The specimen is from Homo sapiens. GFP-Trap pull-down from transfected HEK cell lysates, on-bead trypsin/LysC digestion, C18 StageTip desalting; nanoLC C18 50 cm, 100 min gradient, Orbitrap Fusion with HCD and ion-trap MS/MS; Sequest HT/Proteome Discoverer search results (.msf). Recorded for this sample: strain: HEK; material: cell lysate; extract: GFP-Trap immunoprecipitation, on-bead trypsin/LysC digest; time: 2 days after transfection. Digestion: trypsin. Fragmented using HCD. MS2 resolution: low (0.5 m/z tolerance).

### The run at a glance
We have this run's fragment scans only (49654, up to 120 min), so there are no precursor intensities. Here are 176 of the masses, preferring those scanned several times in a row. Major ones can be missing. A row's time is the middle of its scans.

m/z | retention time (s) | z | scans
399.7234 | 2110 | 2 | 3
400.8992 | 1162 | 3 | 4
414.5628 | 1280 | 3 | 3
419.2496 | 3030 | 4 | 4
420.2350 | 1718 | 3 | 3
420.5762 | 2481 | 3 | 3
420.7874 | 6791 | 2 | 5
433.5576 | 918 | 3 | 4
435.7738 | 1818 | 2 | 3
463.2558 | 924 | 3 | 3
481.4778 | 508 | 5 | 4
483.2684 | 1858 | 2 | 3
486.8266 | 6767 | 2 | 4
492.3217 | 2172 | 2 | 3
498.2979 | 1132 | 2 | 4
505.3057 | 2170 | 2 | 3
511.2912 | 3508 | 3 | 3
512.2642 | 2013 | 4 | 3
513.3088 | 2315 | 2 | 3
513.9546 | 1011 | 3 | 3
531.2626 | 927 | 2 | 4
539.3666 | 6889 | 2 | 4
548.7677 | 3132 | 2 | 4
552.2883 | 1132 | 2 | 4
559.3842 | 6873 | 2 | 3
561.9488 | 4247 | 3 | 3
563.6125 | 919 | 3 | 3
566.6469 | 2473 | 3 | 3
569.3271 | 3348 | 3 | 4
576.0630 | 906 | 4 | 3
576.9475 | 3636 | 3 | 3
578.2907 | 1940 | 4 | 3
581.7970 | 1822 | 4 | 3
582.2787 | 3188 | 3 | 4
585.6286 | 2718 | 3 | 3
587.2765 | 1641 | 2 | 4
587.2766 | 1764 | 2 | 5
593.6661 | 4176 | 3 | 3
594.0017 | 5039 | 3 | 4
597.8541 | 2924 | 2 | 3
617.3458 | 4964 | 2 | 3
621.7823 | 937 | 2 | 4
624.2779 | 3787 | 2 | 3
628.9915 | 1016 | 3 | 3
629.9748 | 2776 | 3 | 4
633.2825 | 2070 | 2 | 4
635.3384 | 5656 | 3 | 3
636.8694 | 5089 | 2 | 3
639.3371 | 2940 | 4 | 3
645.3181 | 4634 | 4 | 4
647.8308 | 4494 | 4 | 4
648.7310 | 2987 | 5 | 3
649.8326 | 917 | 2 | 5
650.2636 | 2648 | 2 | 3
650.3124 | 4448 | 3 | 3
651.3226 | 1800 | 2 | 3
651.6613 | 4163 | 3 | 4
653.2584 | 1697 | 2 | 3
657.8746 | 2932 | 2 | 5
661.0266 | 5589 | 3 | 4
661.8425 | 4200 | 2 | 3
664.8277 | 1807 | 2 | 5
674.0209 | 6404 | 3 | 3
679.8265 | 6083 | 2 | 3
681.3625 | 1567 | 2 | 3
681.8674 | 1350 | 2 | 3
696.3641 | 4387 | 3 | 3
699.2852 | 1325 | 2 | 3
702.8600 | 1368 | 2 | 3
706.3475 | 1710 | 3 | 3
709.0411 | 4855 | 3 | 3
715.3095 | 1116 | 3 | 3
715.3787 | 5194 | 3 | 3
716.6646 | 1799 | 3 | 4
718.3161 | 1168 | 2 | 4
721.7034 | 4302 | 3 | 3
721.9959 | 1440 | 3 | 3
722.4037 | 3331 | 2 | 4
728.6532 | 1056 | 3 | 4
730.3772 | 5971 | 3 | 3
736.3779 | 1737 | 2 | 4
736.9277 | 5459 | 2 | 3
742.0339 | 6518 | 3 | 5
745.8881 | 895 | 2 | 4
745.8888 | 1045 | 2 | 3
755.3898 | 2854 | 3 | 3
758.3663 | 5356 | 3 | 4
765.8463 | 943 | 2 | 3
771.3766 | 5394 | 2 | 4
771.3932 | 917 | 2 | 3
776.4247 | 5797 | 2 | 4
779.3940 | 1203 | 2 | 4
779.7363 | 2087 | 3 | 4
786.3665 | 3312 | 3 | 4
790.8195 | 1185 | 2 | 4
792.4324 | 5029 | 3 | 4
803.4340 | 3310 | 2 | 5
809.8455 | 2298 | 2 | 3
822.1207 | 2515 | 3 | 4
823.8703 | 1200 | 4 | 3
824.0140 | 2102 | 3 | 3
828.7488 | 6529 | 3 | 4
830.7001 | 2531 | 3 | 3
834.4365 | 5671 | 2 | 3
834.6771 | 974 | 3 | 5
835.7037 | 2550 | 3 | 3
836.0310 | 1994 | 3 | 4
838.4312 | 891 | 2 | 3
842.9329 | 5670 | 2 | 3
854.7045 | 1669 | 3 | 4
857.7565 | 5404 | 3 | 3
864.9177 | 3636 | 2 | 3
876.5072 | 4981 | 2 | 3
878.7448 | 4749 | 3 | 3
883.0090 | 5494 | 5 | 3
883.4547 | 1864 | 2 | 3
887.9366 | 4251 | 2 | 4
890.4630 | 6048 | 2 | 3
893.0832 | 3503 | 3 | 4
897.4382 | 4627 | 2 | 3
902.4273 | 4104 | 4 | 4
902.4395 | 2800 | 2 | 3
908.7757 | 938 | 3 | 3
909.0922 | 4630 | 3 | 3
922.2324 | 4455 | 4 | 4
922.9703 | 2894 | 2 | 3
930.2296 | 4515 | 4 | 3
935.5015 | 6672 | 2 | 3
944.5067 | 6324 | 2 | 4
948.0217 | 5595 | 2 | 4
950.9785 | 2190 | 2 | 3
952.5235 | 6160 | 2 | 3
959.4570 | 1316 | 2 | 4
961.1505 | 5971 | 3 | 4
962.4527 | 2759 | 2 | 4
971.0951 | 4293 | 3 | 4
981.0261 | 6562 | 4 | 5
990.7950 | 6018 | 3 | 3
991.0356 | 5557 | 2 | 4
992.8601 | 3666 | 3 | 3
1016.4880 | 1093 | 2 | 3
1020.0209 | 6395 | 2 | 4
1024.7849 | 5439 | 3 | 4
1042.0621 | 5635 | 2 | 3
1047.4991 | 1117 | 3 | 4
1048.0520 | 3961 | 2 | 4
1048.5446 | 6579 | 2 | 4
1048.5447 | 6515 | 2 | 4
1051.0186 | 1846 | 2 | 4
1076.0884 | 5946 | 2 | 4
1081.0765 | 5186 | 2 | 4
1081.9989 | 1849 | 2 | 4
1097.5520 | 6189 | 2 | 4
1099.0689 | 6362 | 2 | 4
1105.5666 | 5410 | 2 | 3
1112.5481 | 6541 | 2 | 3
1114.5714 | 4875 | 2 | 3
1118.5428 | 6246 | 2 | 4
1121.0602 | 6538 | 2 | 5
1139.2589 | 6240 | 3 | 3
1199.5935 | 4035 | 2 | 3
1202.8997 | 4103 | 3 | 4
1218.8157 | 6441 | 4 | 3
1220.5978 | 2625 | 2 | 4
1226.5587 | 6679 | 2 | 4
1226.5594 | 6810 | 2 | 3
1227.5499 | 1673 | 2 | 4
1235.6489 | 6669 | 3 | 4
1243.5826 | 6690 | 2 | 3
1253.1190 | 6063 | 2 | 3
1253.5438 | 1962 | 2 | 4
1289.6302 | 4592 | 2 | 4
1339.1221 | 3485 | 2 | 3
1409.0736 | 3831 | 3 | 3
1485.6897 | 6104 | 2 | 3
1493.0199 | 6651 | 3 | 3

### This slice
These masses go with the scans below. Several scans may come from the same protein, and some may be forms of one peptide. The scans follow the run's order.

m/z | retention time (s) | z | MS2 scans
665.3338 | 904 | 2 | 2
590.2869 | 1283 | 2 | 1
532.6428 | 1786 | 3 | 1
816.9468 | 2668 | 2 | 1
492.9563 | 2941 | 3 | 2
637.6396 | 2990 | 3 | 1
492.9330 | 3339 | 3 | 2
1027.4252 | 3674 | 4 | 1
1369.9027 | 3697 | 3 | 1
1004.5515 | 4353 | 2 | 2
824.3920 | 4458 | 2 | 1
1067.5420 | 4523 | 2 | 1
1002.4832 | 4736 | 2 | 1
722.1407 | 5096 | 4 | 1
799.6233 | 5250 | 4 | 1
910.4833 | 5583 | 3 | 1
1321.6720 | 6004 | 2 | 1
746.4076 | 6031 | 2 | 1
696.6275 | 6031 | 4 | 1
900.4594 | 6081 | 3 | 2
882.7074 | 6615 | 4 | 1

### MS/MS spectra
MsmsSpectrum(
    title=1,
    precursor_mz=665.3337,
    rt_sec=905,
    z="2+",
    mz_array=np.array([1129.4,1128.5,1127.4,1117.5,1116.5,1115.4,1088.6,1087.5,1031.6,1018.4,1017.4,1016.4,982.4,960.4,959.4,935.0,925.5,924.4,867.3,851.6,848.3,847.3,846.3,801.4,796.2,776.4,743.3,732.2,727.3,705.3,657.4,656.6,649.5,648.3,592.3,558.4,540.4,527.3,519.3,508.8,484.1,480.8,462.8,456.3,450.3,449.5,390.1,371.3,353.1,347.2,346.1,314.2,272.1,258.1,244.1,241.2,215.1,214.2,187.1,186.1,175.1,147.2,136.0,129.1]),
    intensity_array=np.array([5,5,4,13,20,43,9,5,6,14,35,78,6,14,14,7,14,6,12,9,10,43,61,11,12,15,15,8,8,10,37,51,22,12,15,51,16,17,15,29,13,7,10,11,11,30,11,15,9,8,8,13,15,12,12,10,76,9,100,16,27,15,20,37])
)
What each peak is:
ion	m/z
y1 +R	175.1
y3 +QS	390.1
y4 +H	527.3
y6 +SE	743.3
y7 +C	846.3
y8 +I	959.4
y9 +G	1016.4
y9(2+)	508.8
y10 +V	1115.4
y10(2+)	558.4
b2 +TL	215.1
b3 +V	314.2
b4 +G	371.3
b5 +I	484.1
y2-18	244.1
b4-18	353.1
a2	187.1
a5	456.3
a11	1127.4
prec-18(2+)	656.6
y9+i	1017.4
y10+i	1116.5
First choice: TLVGICSEHQSR
Confidence in the match: probable, 90%
Close rivals: none in contention

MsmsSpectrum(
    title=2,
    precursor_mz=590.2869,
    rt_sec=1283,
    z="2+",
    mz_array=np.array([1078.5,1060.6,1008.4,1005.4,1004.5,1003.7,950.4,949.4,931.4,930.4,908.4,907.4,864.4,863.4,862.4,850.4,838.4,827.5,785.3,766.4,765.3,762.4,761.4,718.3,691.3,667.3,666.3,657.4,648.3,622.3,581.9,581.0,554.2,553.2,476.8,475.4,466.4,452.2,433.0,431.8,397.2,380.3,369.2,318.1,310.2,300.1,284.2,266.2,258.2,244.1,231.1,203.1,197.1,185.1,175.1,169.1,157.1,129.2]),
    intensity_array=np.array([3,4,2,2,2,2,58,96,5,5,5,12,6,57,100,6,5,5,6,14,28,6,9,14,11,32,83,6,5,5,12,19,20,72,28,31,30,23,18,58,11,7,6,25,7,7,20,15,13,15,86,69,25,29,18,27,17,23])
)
What each peak is:
ion	m/z
y1 +R	175.1
y4 +SSC	452.2
y5 +T	553.2
y6 +L	666.3
y7 +V	765.3
y8 +P	862.4
y8(2+)	431.8
y9 +S	949.4
y9(2+)	475.4
y10 +E	1078.5
b2 +TE	231.1
b3 +S	318.1
b10	1005.4
y1-18	157.1
y6-18	648.3
y9-18	931.4
y9-18(2+)	466.4
y10-18	1060.6
b3-18	300.1
b4-18	397.2
a2	203.1
y5+i	554.2
y6+i	667.3
y7+i	766.4
y8+i	863.4
y9+i	950.4
First choice: TESPVLTSSCR
Confidence in the match: probable, 90%
Close rivals: none in contention

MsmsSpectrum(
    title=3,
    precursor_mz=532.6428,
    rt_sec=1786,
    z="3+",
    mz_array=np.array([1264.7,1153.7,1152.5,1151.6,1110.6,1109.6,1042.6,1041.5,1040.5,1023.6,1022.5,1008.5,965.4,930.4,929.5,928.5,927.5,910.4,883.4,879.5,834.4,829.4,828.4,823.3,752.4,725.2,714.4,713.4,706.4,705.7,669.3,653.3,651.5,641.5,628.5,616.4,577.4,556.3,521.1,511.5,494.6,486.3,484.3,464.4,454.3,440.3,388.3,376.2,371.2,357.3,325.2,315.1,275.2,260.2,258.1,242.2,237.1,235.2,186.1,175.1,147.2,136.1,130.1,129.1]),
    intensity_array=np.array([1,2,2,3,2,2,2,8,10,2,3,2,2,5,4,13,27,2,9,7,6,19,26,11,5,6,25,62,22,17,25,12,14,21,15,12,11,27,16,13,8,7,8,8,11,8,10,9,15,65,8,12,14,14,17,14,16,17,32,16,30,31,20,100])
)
What each peak is:
ion	m/z
y1 +K	147.2
y2 +L	260.2
y5 +ARE	616.4
y6 +P	713.4
y6(2+)	357.3
y7 +D	828.4
y8 +V	927.5
y8(2+)	464.4
y9 +I	1040.5
y9(2+)	521.1
y10 +I	1153.7
y10(2+)	577.4
y12(2+) +GA	641.5
y13(2+) +E	705.7
b2 +GK	186.1
b3 +E	315.1
b6 +GAI	556.3
b7 +I	669.3
b9 +VD	883.4
y1-18	129.1
y2-18	242.2
y3-18	371.2
y8-17	910.4
y9-18	1022.5
y6+i	714.4
y8+i	928.5
y9+i	1041.5
First choice: GKEGAIIVDPARELK
Confidence in the match: confident, 99%
Close rivals: none in contention

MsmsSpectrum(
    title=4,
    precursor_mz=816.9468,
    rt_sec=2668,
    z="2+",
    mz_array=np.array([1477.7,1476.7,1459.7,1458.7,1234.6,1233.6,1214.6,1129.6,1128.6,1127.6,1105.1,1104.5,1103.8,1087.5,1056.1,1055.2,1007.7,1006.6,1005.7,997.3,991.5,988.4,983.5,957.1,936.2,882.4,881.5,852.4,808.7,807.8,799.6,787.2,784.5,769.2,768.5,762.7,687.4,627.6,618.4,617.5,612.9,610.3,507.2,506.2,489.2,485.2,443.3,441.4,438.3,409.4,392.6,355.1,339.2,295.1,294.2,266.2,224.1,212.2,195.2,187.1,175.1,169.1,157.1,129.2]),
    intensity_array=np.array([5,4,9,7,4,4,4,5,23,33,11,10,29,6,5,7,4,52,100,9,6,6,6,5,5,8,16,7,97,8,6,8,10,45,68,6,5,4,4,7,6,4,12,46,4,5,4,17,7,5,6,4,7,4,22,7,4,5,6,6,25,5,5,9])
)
What each peak is:
ion	m/z
y1 +R	175.1
y7	852.4
y9 +QF	1127.6
y12 +FSD	1476.7
b4	506.2
b8	991.5
y1-18	157.1
y12-17	1459.7
b4-17	489.2
a1	129.2
prec-18(2+)	807.8
prec-17(2+)	808.7
b4+i	507.2
y9+i	1128.6
First choice: RFSDQFPLPLKER
Confidence in the match: probable, 90%
Close rivals: none in contention

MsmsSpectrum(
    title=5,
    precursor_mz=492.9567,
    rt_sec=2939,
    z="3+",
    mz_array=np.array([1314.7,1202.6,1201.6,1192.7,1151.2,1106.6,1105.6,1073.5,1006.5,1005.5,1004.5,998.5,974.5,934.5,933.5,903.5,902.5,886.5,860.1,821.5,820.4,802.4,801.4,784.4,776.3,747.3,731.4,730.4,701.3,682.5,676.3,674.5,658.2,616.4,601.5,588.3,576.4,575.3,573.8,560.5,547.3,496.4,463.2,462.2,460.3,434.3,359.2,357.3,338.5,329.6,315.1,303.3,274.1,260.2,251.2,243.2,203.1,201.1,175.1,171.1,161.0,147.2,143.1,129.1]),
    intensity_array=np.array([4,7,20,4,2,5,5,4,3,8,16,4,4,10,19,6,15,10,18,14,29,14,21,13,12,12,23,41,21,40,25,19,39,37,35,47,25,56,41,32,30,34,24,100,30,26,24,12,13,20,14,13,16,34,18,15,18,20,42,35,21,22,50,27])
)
What each peak is:
ion	m/z
y1 +K	147.2
y2 +L	260.2
y4 +SL	460.3
y6 +GV	616.4
y7 +N	730.4
y8 +A	801.4
y9 +T	902.5
b3 +RAS	315.1
b4 +F	462.2
b5 +I	575.3
b6 +T	676.3
b7 +A	747.3
y2-17	243.2
y8-17	784.4
y10-17	998.5
a4	434.3
a5	547.3
a1 or y1-18	129.1
b4+i	463.2
b5+i	576.4
y7+i	731.4
y8+i	802.4
y9+i	903.5
First choice: RASFITANGVSLLK
Confidence in the match: confident, 99%
Close rivals: none in contention

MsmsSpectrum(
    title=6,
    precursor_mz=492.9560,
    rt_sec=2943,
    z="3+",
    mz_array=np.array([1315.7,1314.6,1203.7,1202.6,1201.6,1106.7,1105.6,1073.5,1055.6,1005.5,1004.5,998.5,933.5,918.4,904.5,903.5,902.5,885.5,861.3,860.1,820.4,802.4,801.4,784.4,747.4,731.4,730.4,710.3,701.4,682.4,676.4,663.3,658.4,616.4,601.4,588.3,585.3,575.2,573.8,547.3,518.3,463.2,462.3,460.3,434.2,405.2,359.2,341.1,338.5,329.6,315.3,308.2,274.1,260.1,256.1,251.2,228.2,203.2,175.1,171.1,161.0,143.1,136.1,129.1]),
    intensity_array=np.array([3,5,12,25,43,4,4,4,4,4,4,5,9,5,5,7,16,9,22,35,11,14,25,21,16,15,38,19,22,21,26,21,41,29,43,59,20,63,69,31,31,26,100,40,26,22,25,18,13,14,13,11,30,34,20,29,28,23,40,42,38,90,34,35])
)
Same precursor as scan 5 and at about the same time. The peaks in common include that scan's b6, b7, y2, y4, y6, y7, y8 and y9.
What each peak is:
ion	m/z
y2 +LK	260.1
y4 +SL	460.3
y6 +GV	616.4
y7 +N	730.4
y8 +A	801.4
y9 +T	902.5
b2 +RA	228.2
b3 +S	315.3
b4 +F	462.3
b5 +I	575.2
b6 +T	676.4
b7 +A	747.4
b9 +NG	918.4
y9-17	885.5
y10-17	998.5
b6-18	658.4
a4	434.2
a5	547.3
a1 or y1-18	129.1
b4+i	463.2
y7+i	731.4
y8+i	802.4
y9+i	903.5
First choice: RASFITANGVSLLK
Confidence in the match: confident, 99%
Close rivals: none in contention

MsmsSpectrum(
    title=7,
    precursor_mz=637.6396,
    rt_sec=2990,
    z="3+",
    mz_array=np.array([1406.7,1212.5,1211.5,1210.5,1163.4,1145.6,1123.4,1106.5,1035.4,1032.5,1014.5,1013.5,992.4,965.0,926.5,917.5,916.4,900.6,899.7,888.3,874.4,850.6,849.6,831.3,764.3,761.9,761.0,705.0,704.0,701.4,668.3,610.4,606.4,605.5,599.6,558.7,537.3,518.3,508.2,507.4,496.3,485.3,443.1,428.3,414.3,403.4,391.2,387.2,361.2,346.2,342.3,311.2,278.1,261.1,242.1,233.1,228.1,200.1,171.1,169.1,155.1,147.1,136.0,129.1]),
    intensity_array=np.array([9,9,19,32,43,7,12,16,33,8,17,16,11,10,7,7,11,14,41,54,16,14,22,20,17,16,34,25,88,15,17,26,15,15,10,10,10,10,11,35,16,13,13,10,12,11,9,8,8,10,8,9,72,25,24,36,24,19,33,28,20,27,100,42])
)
What each peak is:
ion	m/z
y1 +K	147.1
y6	764.3
y8 +DI	992.4
y9 +M	1123.4
y10 +S	1210.5
y12 +PV	1406.7
y12(2+)	704.0
y13(2+) +N	761.0
b2 +YN	278.1
b3 +I	391.2
b6 +NPV	701.4
y1-18	129.1
y3-18	387.2
y9-17	1106.5
b2-17	261.1
imm(Y)	136.0
y10+i	1211.5
First choice: YNINPVSMDICKQEEK
Confidence in the match: probable, 90%
Close rivals: none in contention

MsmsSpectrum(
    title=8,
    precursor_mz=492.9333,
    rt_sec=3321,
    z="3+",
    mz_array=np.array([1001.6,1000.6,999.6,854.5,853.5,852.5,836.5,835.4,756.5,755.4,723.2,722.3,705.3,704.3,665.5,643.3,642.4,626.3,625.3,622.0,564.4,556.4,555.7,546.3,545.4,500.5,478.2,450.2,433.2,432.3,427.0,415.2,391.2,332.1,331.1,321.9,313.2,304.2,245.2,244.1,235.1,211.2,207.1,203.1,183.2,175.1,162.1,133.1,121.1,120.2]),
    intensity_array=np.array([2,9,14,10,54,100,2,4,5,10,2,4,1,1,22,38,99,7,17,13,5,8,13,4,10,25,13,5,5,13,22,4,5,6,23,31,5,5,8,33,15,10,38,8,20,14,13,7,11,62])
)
Against scan 4, the neutral mass is about 156.10 Da lighter. Recurring here: that scan's y1 and y7. Shifted by that mass: that scan's b8 to 835.4 (b7 here).
What each peak is:
ion	m/z
y1 +R	175.1
y2 +E	304.2
y3 +K	432.3
y4 +L	545.4
y5 +P	642.4
y5(2+)	321.9
y6 +L	755.4
y7 +P	852.5
y7(2+)	427.0
y8 +F	999.6
y8(2+)	500.5
y9(2+) +Q	564.4
y10(2+) +D	622.0
y11(2+) +S	665.5
b2 +FS	235.1
b4 +DQ	478.2
b5 +F	625.3
b6 +P	722.3
b7 +L	835.4
b6-18	704.3
a2	207.1
a4	450.2
imm(F)	120.2
y3+i	433.2
y4+i	546.3
b5+i	626.3
y5+i	643.3
b6+i	723.2
y6+i	756.5
b7+i	836.5
y7+i	853.5
y8+i	1000.6
First choice: FSDQFPLPLKER
Confidence in the match: confident, 99%
Close rivals: none in contention

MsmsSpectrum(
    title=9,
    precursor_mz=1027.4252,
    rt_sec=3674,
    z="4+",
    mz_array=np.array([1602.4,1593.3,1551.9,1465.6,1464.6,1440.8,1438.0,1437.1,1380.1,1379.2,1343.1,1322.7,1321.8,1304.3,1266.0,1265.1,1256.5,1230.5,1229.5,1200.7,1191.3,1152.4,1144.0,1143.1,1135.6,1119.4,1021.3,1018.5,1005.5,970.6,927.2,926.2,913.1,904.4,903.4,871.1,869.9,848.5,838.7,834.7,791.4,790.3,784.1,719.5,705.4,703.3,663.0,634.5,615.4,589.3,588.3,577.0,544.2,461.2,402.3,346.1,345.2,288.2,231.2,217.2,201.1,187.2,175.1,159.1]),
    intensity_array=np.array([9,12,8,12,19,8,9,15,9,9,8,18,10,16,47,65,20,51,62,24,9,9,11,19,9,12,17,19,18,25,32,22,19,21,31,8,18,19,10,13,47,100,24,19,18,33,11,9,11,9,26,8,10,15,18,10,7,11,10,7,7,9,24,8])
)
What each peak is:
ion	m/z
y1 +R	175.1
y2 +L	288.2
y3 +N	402.3
y4 +W	588.3
y5 +D	703.3
y6 +S	790.3
y7 +I	903.4
y12	1464.6
b3 +SRT	345.2
b10	1152.4
b10(2+)	577.0
b11(2+) +D	634.5
b12(2+) +G	663.0
b13(2+) +I	719.5
b14(2+) +E	784.1
b15(2+) +E	848.5
b16(2+) +E	913.1
b17(2+) +D	970.6
b20(2+) +DDD	1143.1
b21(2+) +D	1200.7
b22(2+) +E	1265.1
b23(2+) +I	1321.8
b24(2+) +D	1379.2
b27(2+) +DDD	1551.9
b28(2+) +T	1602.4
b9-18	1005.5
b28-18(2+)	1593.3
a6	615.4
b22-17(2+) or b22-18(2+)	1256.5
imm(W)	159.1
y4+i	589.3
y6+i	791.4
y7+i	904.4
y12+i	1465.6
First choice: SRTVAQQHDEDGIEEEDDDDDEIDDDDTISDWNLR at M+1
Confidence in the match: confident, 99%
Close rivals: none in contention

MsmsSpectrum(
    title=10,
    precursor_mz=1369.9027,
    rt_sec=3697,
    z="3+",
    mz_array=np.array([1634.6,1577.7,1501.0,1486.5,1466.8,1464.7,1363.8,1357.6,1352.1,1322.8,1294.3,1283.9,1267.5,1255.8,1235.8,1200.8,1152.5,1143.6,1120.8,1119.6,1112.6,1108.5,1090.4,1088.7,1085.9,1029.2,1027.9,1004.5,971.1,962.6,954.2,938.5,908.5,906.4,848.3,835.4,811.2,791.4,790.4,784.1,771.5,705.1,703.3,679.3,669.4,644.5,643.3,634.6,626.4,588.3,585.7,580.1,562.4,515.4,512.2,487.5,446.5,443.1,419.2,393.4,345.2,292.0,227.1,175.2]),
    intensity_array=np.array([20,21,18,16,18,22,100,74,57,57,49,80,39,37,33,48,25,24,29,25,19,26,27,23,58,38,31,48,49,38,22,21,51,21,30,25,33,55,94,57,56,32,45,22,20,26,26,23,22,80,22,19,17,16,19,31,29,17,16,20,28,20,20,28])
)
What each peak is:
ion	m/z
y1 +R	175.2
y4 +WNL	588.3
y5 +D	703.3
y6 +S	790.4
y8 +TI	1004.5
y9 +D	1119.6
y12 +DDD	1464.7
y13 +I	1577.7
y28(3+)	1112.6
b3 +SRT	345.2
b5 +VA	515.4
b6 +Q	643.3
b7 +Q	771.5
b8 +H	908.5
b9(2+) +D	512.2
b10 +E	1152.5
b11 +D	1267.5
b14(2+) +GIE	784.1
b15(2+) +E	848.3
b18(2+) +EDD	1027.9
b19(2+) +D	1085.9
b21(2+) +DD	1200.8
b32(3+)	1235.8
b2-17	227.1
y6+i	791.4
First choice: SRTVAQQHDEDGIEEEDDDDDEIDDDDTISDWNLR at M+2
Confidence in the match: confident, 99%
Close rivals: none in contention

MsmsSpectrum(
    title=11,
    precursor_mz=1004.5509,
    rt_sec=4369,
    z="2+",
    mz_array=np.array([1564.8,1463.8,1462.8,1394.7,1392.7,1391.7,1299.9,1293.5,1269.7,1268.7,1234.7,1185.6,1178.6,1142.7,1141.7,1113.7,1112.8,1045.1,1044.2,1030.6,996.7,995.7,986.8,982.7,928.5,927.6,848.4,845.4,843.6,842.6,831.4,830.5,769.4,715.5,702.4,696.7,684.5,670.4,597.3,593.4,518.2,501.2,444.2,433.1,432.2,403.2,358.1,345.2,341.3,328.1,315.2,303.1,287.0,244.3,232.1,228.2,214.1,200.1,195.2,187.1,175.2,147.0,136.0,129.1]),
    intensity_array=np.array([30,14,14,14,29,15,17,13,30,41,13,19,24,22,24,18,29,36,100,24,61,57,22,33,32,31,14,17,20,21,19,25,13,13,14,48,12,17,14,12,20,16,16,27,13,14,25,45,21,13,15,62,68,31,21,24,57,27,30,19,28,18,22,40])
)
What each peak is:
ion	m/z
y1 +K	147.0
y4 +ELE	518.2
y7 +ALK	830.5
y8 +P	927.6
y10 +IT	1141.7
y12 +SY	1391.7
y12(2+)	696.7
y13 +A	1462.8
b2 +VN	214.1
b3 +M	345.2
b4 +V	444.2
y1-18	129.1
y4-17	501.2
b3-17	328.1
b8-18	848.4
imm(Y)	136.0
y13+i	1463.8
First choice: VNMVTASYITPALKELEK at M+1
Confidence in the match: probable, 95%
Close rivals: none in contention

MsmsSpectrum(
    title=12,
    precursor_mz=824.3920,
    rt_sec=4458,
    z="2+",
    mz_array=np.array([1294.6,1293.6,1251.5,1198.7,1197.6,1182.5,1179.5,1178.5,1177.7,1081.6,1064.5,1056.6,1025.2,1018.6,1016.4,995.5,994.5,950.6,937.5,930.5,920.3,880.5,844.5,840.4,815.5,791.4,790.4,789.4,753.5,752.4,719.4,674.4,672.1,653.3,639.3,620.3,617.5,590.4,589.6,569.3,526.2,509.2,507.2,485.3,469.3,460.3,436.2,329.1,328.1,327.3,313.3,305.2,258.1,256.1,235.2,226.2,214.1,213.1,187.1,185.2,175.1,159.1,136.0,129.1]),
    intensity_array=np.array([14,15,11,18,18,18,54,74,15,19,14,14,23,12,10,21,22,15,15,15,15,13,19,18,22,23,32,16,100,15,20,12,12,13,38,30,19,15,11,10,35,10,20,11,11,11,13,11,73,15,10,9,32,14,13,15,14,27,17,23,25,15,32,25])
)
What each peak is:
ion	m/z
y1 +R	175.1
y4 +SCA	436.2
y5 +A	507.2
y6 +L	620.3
y7 +V	719.4
y8 +A	790.4
y9 +F	937.5
y9(2+)	469.3
y10 +G	994.5
y11 +S	1081.6
y12 +P	1178.5
y13 +D	1293.6
y15(2+) +PD	753.5
y11-17	1064.5
b9-18	840.4
prec-18(2+)	815.5
y12+i	1179.5
y13+i	1294.6
First choice: AAPDDPSGFAVLASCAR
Confidence in the match: probable, 90%
Close rivals: none in contention

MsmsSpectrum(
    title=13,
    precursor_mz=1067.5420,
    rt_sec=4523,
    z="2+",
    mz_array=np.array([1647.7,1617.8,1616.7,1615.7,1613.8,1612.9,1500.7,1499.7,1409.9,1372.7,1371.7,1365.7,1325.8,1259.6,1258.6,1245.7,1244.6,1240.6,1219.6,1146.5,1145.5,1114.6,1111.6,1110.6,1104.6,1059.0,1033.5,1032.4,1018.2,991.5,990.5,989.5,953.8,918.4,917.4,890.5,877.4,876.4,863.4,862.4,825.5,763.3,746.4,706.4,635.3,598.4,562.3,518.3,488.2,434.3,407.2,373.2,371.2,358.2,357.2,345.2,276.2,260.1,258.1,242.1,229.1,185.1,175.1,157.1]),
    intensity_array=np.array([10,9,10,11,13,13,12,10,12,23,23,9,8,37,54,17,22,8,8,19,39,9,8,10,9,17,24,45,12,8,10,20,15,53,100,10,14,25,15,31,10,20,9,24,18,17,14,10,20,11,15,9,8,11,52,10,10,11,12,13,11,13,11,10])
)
What each peak is:
ion	m/z
y2 +EK	276.2
y4 +GT	434.3
y5 +K	562.3
y8 +PEE	917.4
y9 +D	1032.4
y10 +L	1145.5
y11 +L	1258.6
y12 +I	1371.7
y13 +Q	1499.7
y17(2+)	1018.2
b2 +VE	229.1
b3 +Q	357.2
b4 +M	488.2
b5 +F	635.3
b6 +Q	763.3
b7 +I	876.4
b8 +L	989.5
y2-18	258.1
y11-18	1240.6
b6-17	746.4
b3+i	358.2
b7+i	877.4
y8+i	918.4
b8+i	990.5
y9+i	1033.5
y10+i	1146.5
y11+i	1259.6
y12+i	1372.7
y13+i	1500.7
First choice: VEQMFQILLDPEEKGTEK
Confidence in the match: confident, 99%
Close rivals: none in contention

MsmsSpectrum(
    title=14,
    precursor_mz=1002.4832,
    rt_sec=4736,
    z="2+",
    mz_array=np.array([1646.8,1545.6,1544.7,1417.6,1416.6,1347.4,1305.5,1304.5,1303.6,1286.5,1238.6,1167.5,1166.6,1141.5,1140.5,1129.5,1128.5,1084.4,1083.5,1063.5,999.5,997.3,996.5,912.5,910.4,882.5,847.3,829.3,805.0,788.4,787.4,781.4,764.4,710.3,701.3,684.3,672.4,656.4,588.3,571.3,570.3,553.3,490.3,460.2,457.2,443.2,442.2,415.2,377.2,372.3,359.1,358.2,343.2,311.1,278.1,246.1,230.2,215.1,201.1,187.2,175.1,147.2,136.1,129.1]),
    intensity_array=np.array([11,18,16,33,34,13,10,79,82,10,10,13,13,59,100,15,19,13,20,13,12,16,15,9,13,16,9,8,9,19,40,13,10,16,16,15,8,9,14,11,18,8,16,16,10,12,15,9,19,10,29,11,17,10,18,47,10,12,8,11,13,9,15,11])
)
What each peak is:
ion	m/z
y1 +R	175.1
y2 +C	278.1
y3 +V	377.2
y4 +I	490.3
y6 +GY	710.3
y7 +A	781.4
y8 +T	882.5
y9 +N	996.5
y10 +S	1083.5
y11 +G	1140.5
y12 +Y	1303.6
y13 +L	1416.6
y14 +Q	1544.7
b2 +MN	246.1
b3 +L	359.1
b4 +T	460.2
b5 +Q	588.3
b6 +L	701.3
y12-17	1286.5
b4-18	442.2
b5-18	570.3
b6-17	684.3
b7-17	847.3
imm(Y)	136.1
y10+i	1084.4
y11+i	1141.5
y12+i	1304.5
y13+i	1417.6
y14+i	1545.6
First choice: MNLTQLYGSNTAGYIVCR
Confidence in the match: probable, 90%
Close rivals: none in contention

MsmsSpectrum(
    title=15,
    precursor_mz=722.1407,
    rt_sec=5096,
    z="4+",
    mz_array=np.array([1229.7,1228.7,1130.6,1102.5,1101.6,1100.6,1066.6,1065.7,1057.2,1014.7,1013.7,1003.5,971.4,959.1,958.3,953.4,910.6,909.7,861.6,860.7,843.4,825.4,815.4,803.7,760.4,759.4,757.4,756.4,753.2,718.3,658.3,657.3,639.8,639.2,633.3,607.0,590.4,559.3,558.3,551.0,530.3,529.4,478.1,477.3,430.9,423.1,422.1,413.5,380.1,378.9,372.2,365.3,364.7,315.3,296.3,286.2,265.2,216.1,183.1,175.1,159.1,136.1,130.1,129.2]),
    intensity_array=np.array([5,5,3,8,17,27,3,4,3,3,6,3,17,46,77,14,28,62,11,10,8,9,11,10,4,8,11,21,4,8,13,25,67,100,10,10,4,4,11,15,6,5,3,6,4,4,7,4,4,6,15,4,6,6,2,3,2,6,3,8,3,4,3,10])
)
What each peak is:
ion	m/z
y1 +R	175.1
y4 +LLK	529.4
y4(2+)	265.2
y6 +TE	759.4
y8 +LM	1003.5
y9 +P	1100.6
y9(2+)	551.0
y10 +K	1228.7
y12(2+) +YL	753.2
y13(2+) +T	803.7
y15(2+) +PD	909.7
y15(3+)	607.0
y16(2+) +P	958.3
y16(3+)	639.2
y18(2+) +SQ	1065.7
b3 +YAH	372.2
b4 +W	558.3
b5 +V	657.3
b6 +V	756.4
b7 +S	843.4
b8 +Q	971.4
y2-17	286.2
b7-18	825.4
b8-18	953.4
a7	815.4
imm(W)	159.1
b4+i	559.3
b6+i	757.4
y6+i	760.4
y9+i	1101.6
First choice: YAHWVVSQPPDTYLKPLMTELLKR
Confidence in the match: confident, 99%
Close rivals: none in contention

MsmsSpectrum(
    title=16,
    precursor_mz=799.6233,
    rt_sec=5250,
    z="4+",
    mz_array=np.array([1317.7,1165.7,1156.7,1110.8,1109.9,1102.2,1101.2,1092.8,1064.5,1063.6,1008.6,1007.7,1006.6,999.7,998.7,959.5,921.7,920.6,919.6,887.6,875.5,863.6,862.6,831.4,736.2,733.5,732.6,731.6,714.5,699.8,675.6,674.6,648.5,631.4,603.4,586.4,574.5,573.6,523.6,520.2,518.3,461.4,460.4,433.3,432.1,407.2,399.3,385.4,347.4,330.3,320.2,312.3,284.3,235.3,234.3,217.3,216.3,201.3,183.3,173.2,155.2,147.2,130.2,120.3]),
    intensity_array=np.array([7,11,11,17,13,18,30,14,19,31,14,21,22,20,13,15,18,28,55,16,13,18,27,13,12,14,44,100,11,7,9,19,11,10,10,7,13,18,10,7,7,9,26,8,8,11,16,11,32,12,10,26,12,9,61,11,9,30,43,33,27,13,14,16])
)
What each peak is: -
First choice: no peptide assigned

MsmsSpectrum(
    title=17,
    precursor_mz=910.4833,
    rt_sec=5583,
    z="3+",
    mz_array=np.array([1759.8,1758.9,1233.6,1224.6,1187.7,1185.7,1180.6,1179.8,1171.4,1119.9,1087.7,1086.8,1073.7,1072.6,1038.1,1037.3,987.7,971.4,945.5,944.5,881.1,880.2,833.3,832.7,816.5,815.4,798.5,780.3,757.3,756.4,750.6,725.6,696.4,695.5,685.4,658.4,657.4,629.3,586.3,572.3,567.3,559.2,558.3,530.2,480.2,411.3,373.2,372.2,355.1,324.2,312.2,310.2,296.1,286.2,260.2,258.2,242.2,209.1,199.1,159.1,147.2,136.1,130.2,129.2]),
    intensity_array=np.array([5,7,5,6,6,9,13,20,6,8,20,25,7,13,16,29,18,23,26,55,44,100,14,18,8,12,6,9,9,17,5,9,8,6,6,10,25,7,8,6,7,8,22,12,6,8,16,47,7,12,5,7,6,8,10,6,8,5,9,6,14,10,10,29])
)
Relative to scan 15, the neutral mass is about 156.11 Da lighter. The peaks in common include that scan's b3, b4, b5, b6 and b8. Moved by the same mass, divided by the ion's charge: scan 15's y9 to 944.5 (y8 here), y10 to 1072.6 (y9 here), y13(2+) to 725.6 (y12(2+) here), y16(2+) to 880.2 (y15(2+) here), y18(2+) to 987.7 (y17(2+) here).
What each peak is:
ion	m/z
y1 +K	147.2
y2 +L	260.2
y8	944.5
y9 +K	1072.6
y10 +L	1185.7
y12(2+) +TY	725.6
y15 +PPD	1758.9
y15(2+)	880.2
y17(2+) +SQ	987.7
y18(2+) +V	1037.3
y19(2+) +V	1086.8
y20(2+) +W	1179.8
y21(3+) +H	832.7
b3 +YAH	372.2
b4 +W	558.3
b5 +V	657.4
b6 +V	756.4
b8 +SQ	971.4
y1-18	129.2
y2-18	242.2
y5-17	586.3
a4	530.2
a5	629.3
a7	815.4
imm(Y)	136.1
imm(W)	159.1
b4+i	559.2
b5+i	658.4
b6+i	757.3
y8+i	945.5
y9+i	1073.7
y15+i	1759.8
First choice: YAHWVVSQPPDTYLKPLMTELLK
Confidence in the match: confident, 99%
Close rivals: none in contention

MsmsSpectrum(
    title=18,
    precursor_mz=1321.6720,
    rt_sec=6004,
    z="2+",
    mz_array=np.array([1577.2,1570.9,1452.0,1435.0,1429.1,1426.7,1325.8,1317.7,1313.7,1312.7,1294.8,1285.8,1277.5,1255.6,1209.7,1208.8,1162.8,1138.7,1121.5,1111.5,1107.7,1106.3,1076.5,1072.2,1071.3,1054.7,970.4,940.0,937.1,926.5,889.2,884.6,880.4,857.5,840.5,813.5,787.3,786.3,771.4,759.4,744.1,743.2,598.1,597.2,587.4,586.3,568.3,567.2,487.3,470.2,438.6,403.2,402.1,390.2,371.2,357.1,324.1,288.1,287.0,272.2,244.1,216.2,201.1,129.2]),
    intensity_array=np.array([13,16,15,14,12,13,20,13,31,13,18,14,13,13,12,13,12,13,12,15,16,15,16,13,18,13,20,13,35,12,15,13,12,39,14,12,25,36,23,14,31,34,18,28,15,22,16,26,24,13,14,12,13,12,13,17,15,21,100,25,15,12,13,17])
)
What each peak is:
ion	m/z
y2 +PR	272.2
y4 +NT	487.3
y6 +WI	786.3
y7 +A	857.5
y8 +L	970.4
y9 +H	1107.7
y10 +T	1208.8
y13 +SQF	1570.9
y19(2+)	1071.3
b8	771.4
y4-17	470.2
b6-18	597.2
b9-18 or y7-17	840.5
prec-18(2+)	1312.7
y10+i	1209.7
First choice: LGCEVLGVSVDSQFTHLAWINTPR
Confidence in the match: probable, 90%
Close rivals: none in contention

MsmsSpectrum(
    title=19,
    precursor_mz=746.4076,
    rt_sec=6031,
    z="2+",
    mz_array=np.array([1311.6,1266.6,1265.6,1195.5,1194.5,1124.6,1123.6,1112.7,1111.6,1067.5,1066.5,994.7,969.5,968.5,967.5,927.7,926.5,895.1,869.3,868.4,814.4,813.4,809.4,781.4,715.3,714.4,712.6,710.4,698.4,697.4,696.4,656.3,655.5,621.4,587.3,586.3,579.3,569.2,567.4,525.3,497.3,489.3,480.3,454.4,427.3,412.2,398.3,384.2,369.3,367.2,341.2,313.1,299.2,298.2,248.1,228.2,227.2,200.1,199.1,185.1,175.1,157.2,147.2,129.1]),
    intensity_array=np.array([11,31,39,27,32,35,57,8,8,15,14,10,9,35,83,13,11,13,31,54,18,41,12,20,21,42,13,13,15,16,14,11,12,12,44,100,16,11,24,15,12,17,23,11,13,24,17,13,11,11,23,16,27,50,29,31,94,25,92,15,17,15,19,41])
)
What each peak is:
ion	m/z
y1 +K	147.2
y4 +CMV	480.3
y5 +V	579.3
y6 +M	710.4
y7 +A	781.4
y8 +S	868.4
y9 +V	967.5
y10 +V	1066.5
y11 +G	1123.6
y12 +A	1194.5
y13 +A	1265.6
b2 +LL	227.2
b3 +A	298.2
b4 +A	369.3
b6 +GV	525.3
y1-18	129.1
a2	199.1
a4	341.2
a5	398.3
a6	497.3
y8+i	869.3
y9+i	968.5
y11+i	1124.6
y12+i	1195.5
y13+i	1266.6
First choice: LLAAGVVSAMVCMVK
Confidence in the match: probable, 90%
Close rivals: none in contention

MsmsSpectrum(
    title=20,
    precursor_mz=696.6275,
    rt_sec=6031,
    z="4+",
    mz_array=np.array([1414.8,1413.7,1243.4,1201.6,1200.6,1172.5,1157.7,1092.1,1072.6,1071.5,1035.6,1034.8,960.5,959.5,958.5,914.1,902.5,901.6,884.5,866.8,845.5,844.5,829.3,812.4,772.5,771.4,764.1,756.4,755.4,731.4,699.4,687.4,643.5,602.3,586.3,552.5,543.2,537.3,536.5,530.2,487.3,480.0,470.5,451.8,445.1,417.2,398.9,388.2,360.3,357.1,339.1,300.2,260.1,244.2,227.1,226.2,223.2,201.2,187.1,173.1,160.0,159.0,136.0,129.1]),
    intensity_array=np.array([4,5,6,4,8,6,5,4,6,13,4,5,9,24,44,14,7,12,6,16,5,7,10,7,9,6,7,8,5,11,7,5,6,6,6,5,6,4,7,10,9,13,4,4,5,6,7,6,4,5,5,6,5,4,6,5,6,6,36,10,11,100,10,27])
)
What each peak is:
ion	m/z
y2 +LK	260.1
y3 +K	388.2
y4 +V	487.3
y4(2+)	244.2
y5 +D	602.3
y6 +E	731.4
y7 +L	844.5
y8 +G	901.6
y9 +G	958.5
y9(2+)	480.0
y10 +I	1071.5
y11 +E	1200.6
y16(2+)	914.1
y18(2+) +IK	1034.8
y20(2+) +MD	1157.7
y23(3+) +IGL	866.8
b2 +SV	187.1
b3 +I	300.2
b4 +G	357.1
b8	829.3
y1-18	129.1
y8-17	884.5
b4-18	339.1
imm(W)	159.0
y8+i	902.5
y9+i	959.5
y10+i	1072.6
y11+i	1201.6
First choice: SVIGLMDIKPVDWEEIGGLEDVKLK
Confidence in the match: confident, 99%
Close rivals: none in contention

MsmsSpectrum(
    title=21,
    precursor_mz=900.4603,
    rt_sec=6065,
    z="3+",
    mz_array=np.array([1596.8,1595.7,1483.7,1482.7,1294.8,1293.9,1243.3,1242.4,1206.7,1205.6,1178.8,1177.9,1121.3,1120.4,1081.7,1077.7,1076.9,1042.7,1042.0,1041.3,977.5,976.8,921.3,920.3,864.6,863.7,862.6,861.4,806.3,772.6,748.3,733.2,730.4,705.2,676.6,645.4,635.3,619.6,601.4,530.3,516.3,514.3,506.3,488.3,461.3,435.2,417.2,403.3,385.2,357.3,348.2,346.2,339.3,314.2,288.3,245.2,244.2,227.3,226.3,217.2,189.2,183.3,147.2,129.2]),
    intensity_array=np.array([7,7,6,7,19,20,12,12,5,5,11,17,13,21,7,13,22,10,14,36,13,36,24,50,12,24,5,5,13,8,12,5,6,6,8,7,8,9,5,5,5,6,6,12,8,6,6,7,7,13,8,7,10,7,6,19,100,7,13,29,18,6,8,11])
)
What each peak is:
ion	m/z
y1 +K	147.2
y2 +P	244.2
y3 +I	357.3
y4 +M	488.3
y5 +I	601.4
y9	1081.7
y12(2+) +VLD	705.2
y14(2+) +SD	806.3
y15(2+) +D	863.7
y16(2+) +L	920.3
y17(2+) +I	976.8
y18(2+) +E	1041.3
y19(2+) +A	1076.9
y20(2+) +S	1120.4
y21(2+) +D	1177.9
y22(2+) +E	1242.4
y23(2+) +C	1293.9
b2 +IC	217.2
b3 +E	346.2
b4 +D	461.3
b7 +SAE	748.3
b8 +I	861.4
y1-18	129.2
y2-18	226.3
y3-18	339.3
b5-18	530.3
b7-18	730.4
a2	189.2
First choice: ICEDSAEILDSDVLDRPLNIMIPK
Confidence in the match: probable, 90%
Close rivals: none in contention

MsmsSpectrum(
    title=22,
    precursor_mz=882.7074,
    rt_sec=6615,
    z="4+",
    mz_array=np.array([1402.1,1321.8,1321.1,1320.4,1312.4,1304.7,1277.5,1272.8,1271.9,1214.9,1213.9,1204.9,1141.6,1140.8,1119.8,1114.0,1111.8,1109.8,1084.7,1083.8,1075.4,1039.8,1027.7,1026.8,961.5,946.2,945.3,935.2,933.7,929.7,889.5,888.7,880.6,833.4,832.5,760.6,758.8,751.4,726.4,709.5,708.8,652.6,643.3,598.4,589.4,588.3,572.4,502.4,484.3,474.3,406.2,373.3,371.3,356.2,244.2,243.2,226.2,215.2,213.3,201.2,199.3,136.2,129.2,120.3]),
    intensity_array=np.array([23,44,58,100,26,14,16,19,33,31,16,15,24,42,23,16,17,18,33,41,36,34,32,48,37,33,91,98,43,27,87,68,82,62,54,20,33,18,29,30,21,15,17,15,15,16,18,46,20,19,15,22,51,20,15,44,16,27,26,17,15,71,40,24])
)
What each peak is:
ion	m/z
y3 +PTR	373.3
y4 +E	502.4
y7 +SED	833.4
y8 +K	961.5
y11(2+) +TKL	652.6
y13(2+) +VL	758.8
y15(2+) +IF	888.7
y16(2+) +L	945.3
y17(2+) +Y	1026.8
y18(2+) +N	1083.8
y19(2+) +N	1140.8
y21(2+) +DF	1271.9
y22(2+) +P	1320.4
y22(3+)	880.6
y23(2+) +Y	1402.1
y23(3+)	935.2
b2 +LE	243.2
b3 +Q	371.3
b4 +L	484.3
b5 +N	598.4
b6 +Q	726.4
b7 +Y	889.5
b15(2+)	933.7
y3-17	356.2
a2	215.2
imm(F)	120.3
imm(Y)	136.2
First choice: LEQLNQYPDFNNYLIFVLTKLKSEDEPTR
Confidence in the match: confident, 99%
Close rivals: none in contention

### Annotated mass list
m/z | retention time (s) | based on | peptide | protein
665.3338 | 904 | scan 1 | TLVGICSEHQSR | UNC45A
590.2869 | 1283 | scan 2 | TESPVLTSSCR | UNC45A
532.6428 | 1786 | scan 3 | GKEGAIIVDPARELK | UNC45A
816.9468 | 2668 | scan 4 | RFSDQFPLPLKER | TNPO1
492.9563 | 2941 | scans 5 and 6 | RASFITANGVSLLK | UNC45A
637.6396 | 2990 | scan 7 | YNINPVSMDICKQEEK | AASS
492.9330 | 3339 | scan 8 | FSDQFPLPLKER | TNPO1
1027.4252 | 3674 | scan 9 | SRTVAQQHDEDGIEEEDDDDDEIDDDDTISDWNLR at M+1 | TNPO1
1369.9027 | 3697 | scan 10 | SRTVAQQHDEDGIEEEDDDDDEIDDDDTISDWNLR at M+2 | TNPO1
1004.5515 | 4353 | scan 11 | VNMVTASYITPALKELEK at M+1 | AASS
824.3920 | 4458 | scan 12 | AAPDDPSGFAVLASCAR | SHPK
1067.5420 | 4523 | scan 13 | VEQMFQILLDPEEKGTEK | UNC45A
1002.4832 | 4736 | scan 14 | MNLTQLYGSNTAGYIVCR | NUP160
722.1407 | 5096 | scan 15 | YAHWVVSQPPDTYLKPLMTELLKR | TNPO1
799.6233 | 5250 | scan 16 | not assigned | -
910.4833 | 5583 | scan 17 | YAHWVVSQPPDTYLKPLMTELLK | TNPO1
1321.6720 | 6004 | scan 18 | LGCEVLGVSVDSQFTHLAWINTPR | PRDX2
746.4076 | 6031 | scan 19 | LLAAGVVSAMVCMVK | UNC45A
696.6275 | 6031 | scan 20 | SVIGLMDIKPVDWEEIGGLEDVKLK | AFG2B
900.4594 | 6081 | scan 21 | ICEDSAEILDSDVLDRPLNIMIPK | TNPO1
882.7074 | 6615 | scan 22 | LEQLNQYPDFNNYLIFVLTKLKSEDEPTR | TNPO1

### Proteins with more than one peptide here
- Scans 1, 2, 3, 5, 6, 13 and 19: 6 peptides of Protein unc-45 homolog A (UNC45A, Q9H3U1). These scans cover residues 153-170, 218-229, 278-292, 470-483 and 639-664 of its 944 residues.
- Scans 4, 8, 9, 10, 15, 17, 21 and 22: 7 peptides of Transportin-1 (TNPO1, Q92973). These scans cover residues 45-73, 163-186, 350-384, 473-496 and 879-891 of its 898 residues.
- Scans 7 and 11: 2 peptides of Alpha-aminoadipic semialdehyde synthase, mitochondrial (AASS, Q9UDR5). These scans cover residues 524-539 and 571-588 of its 926 residues.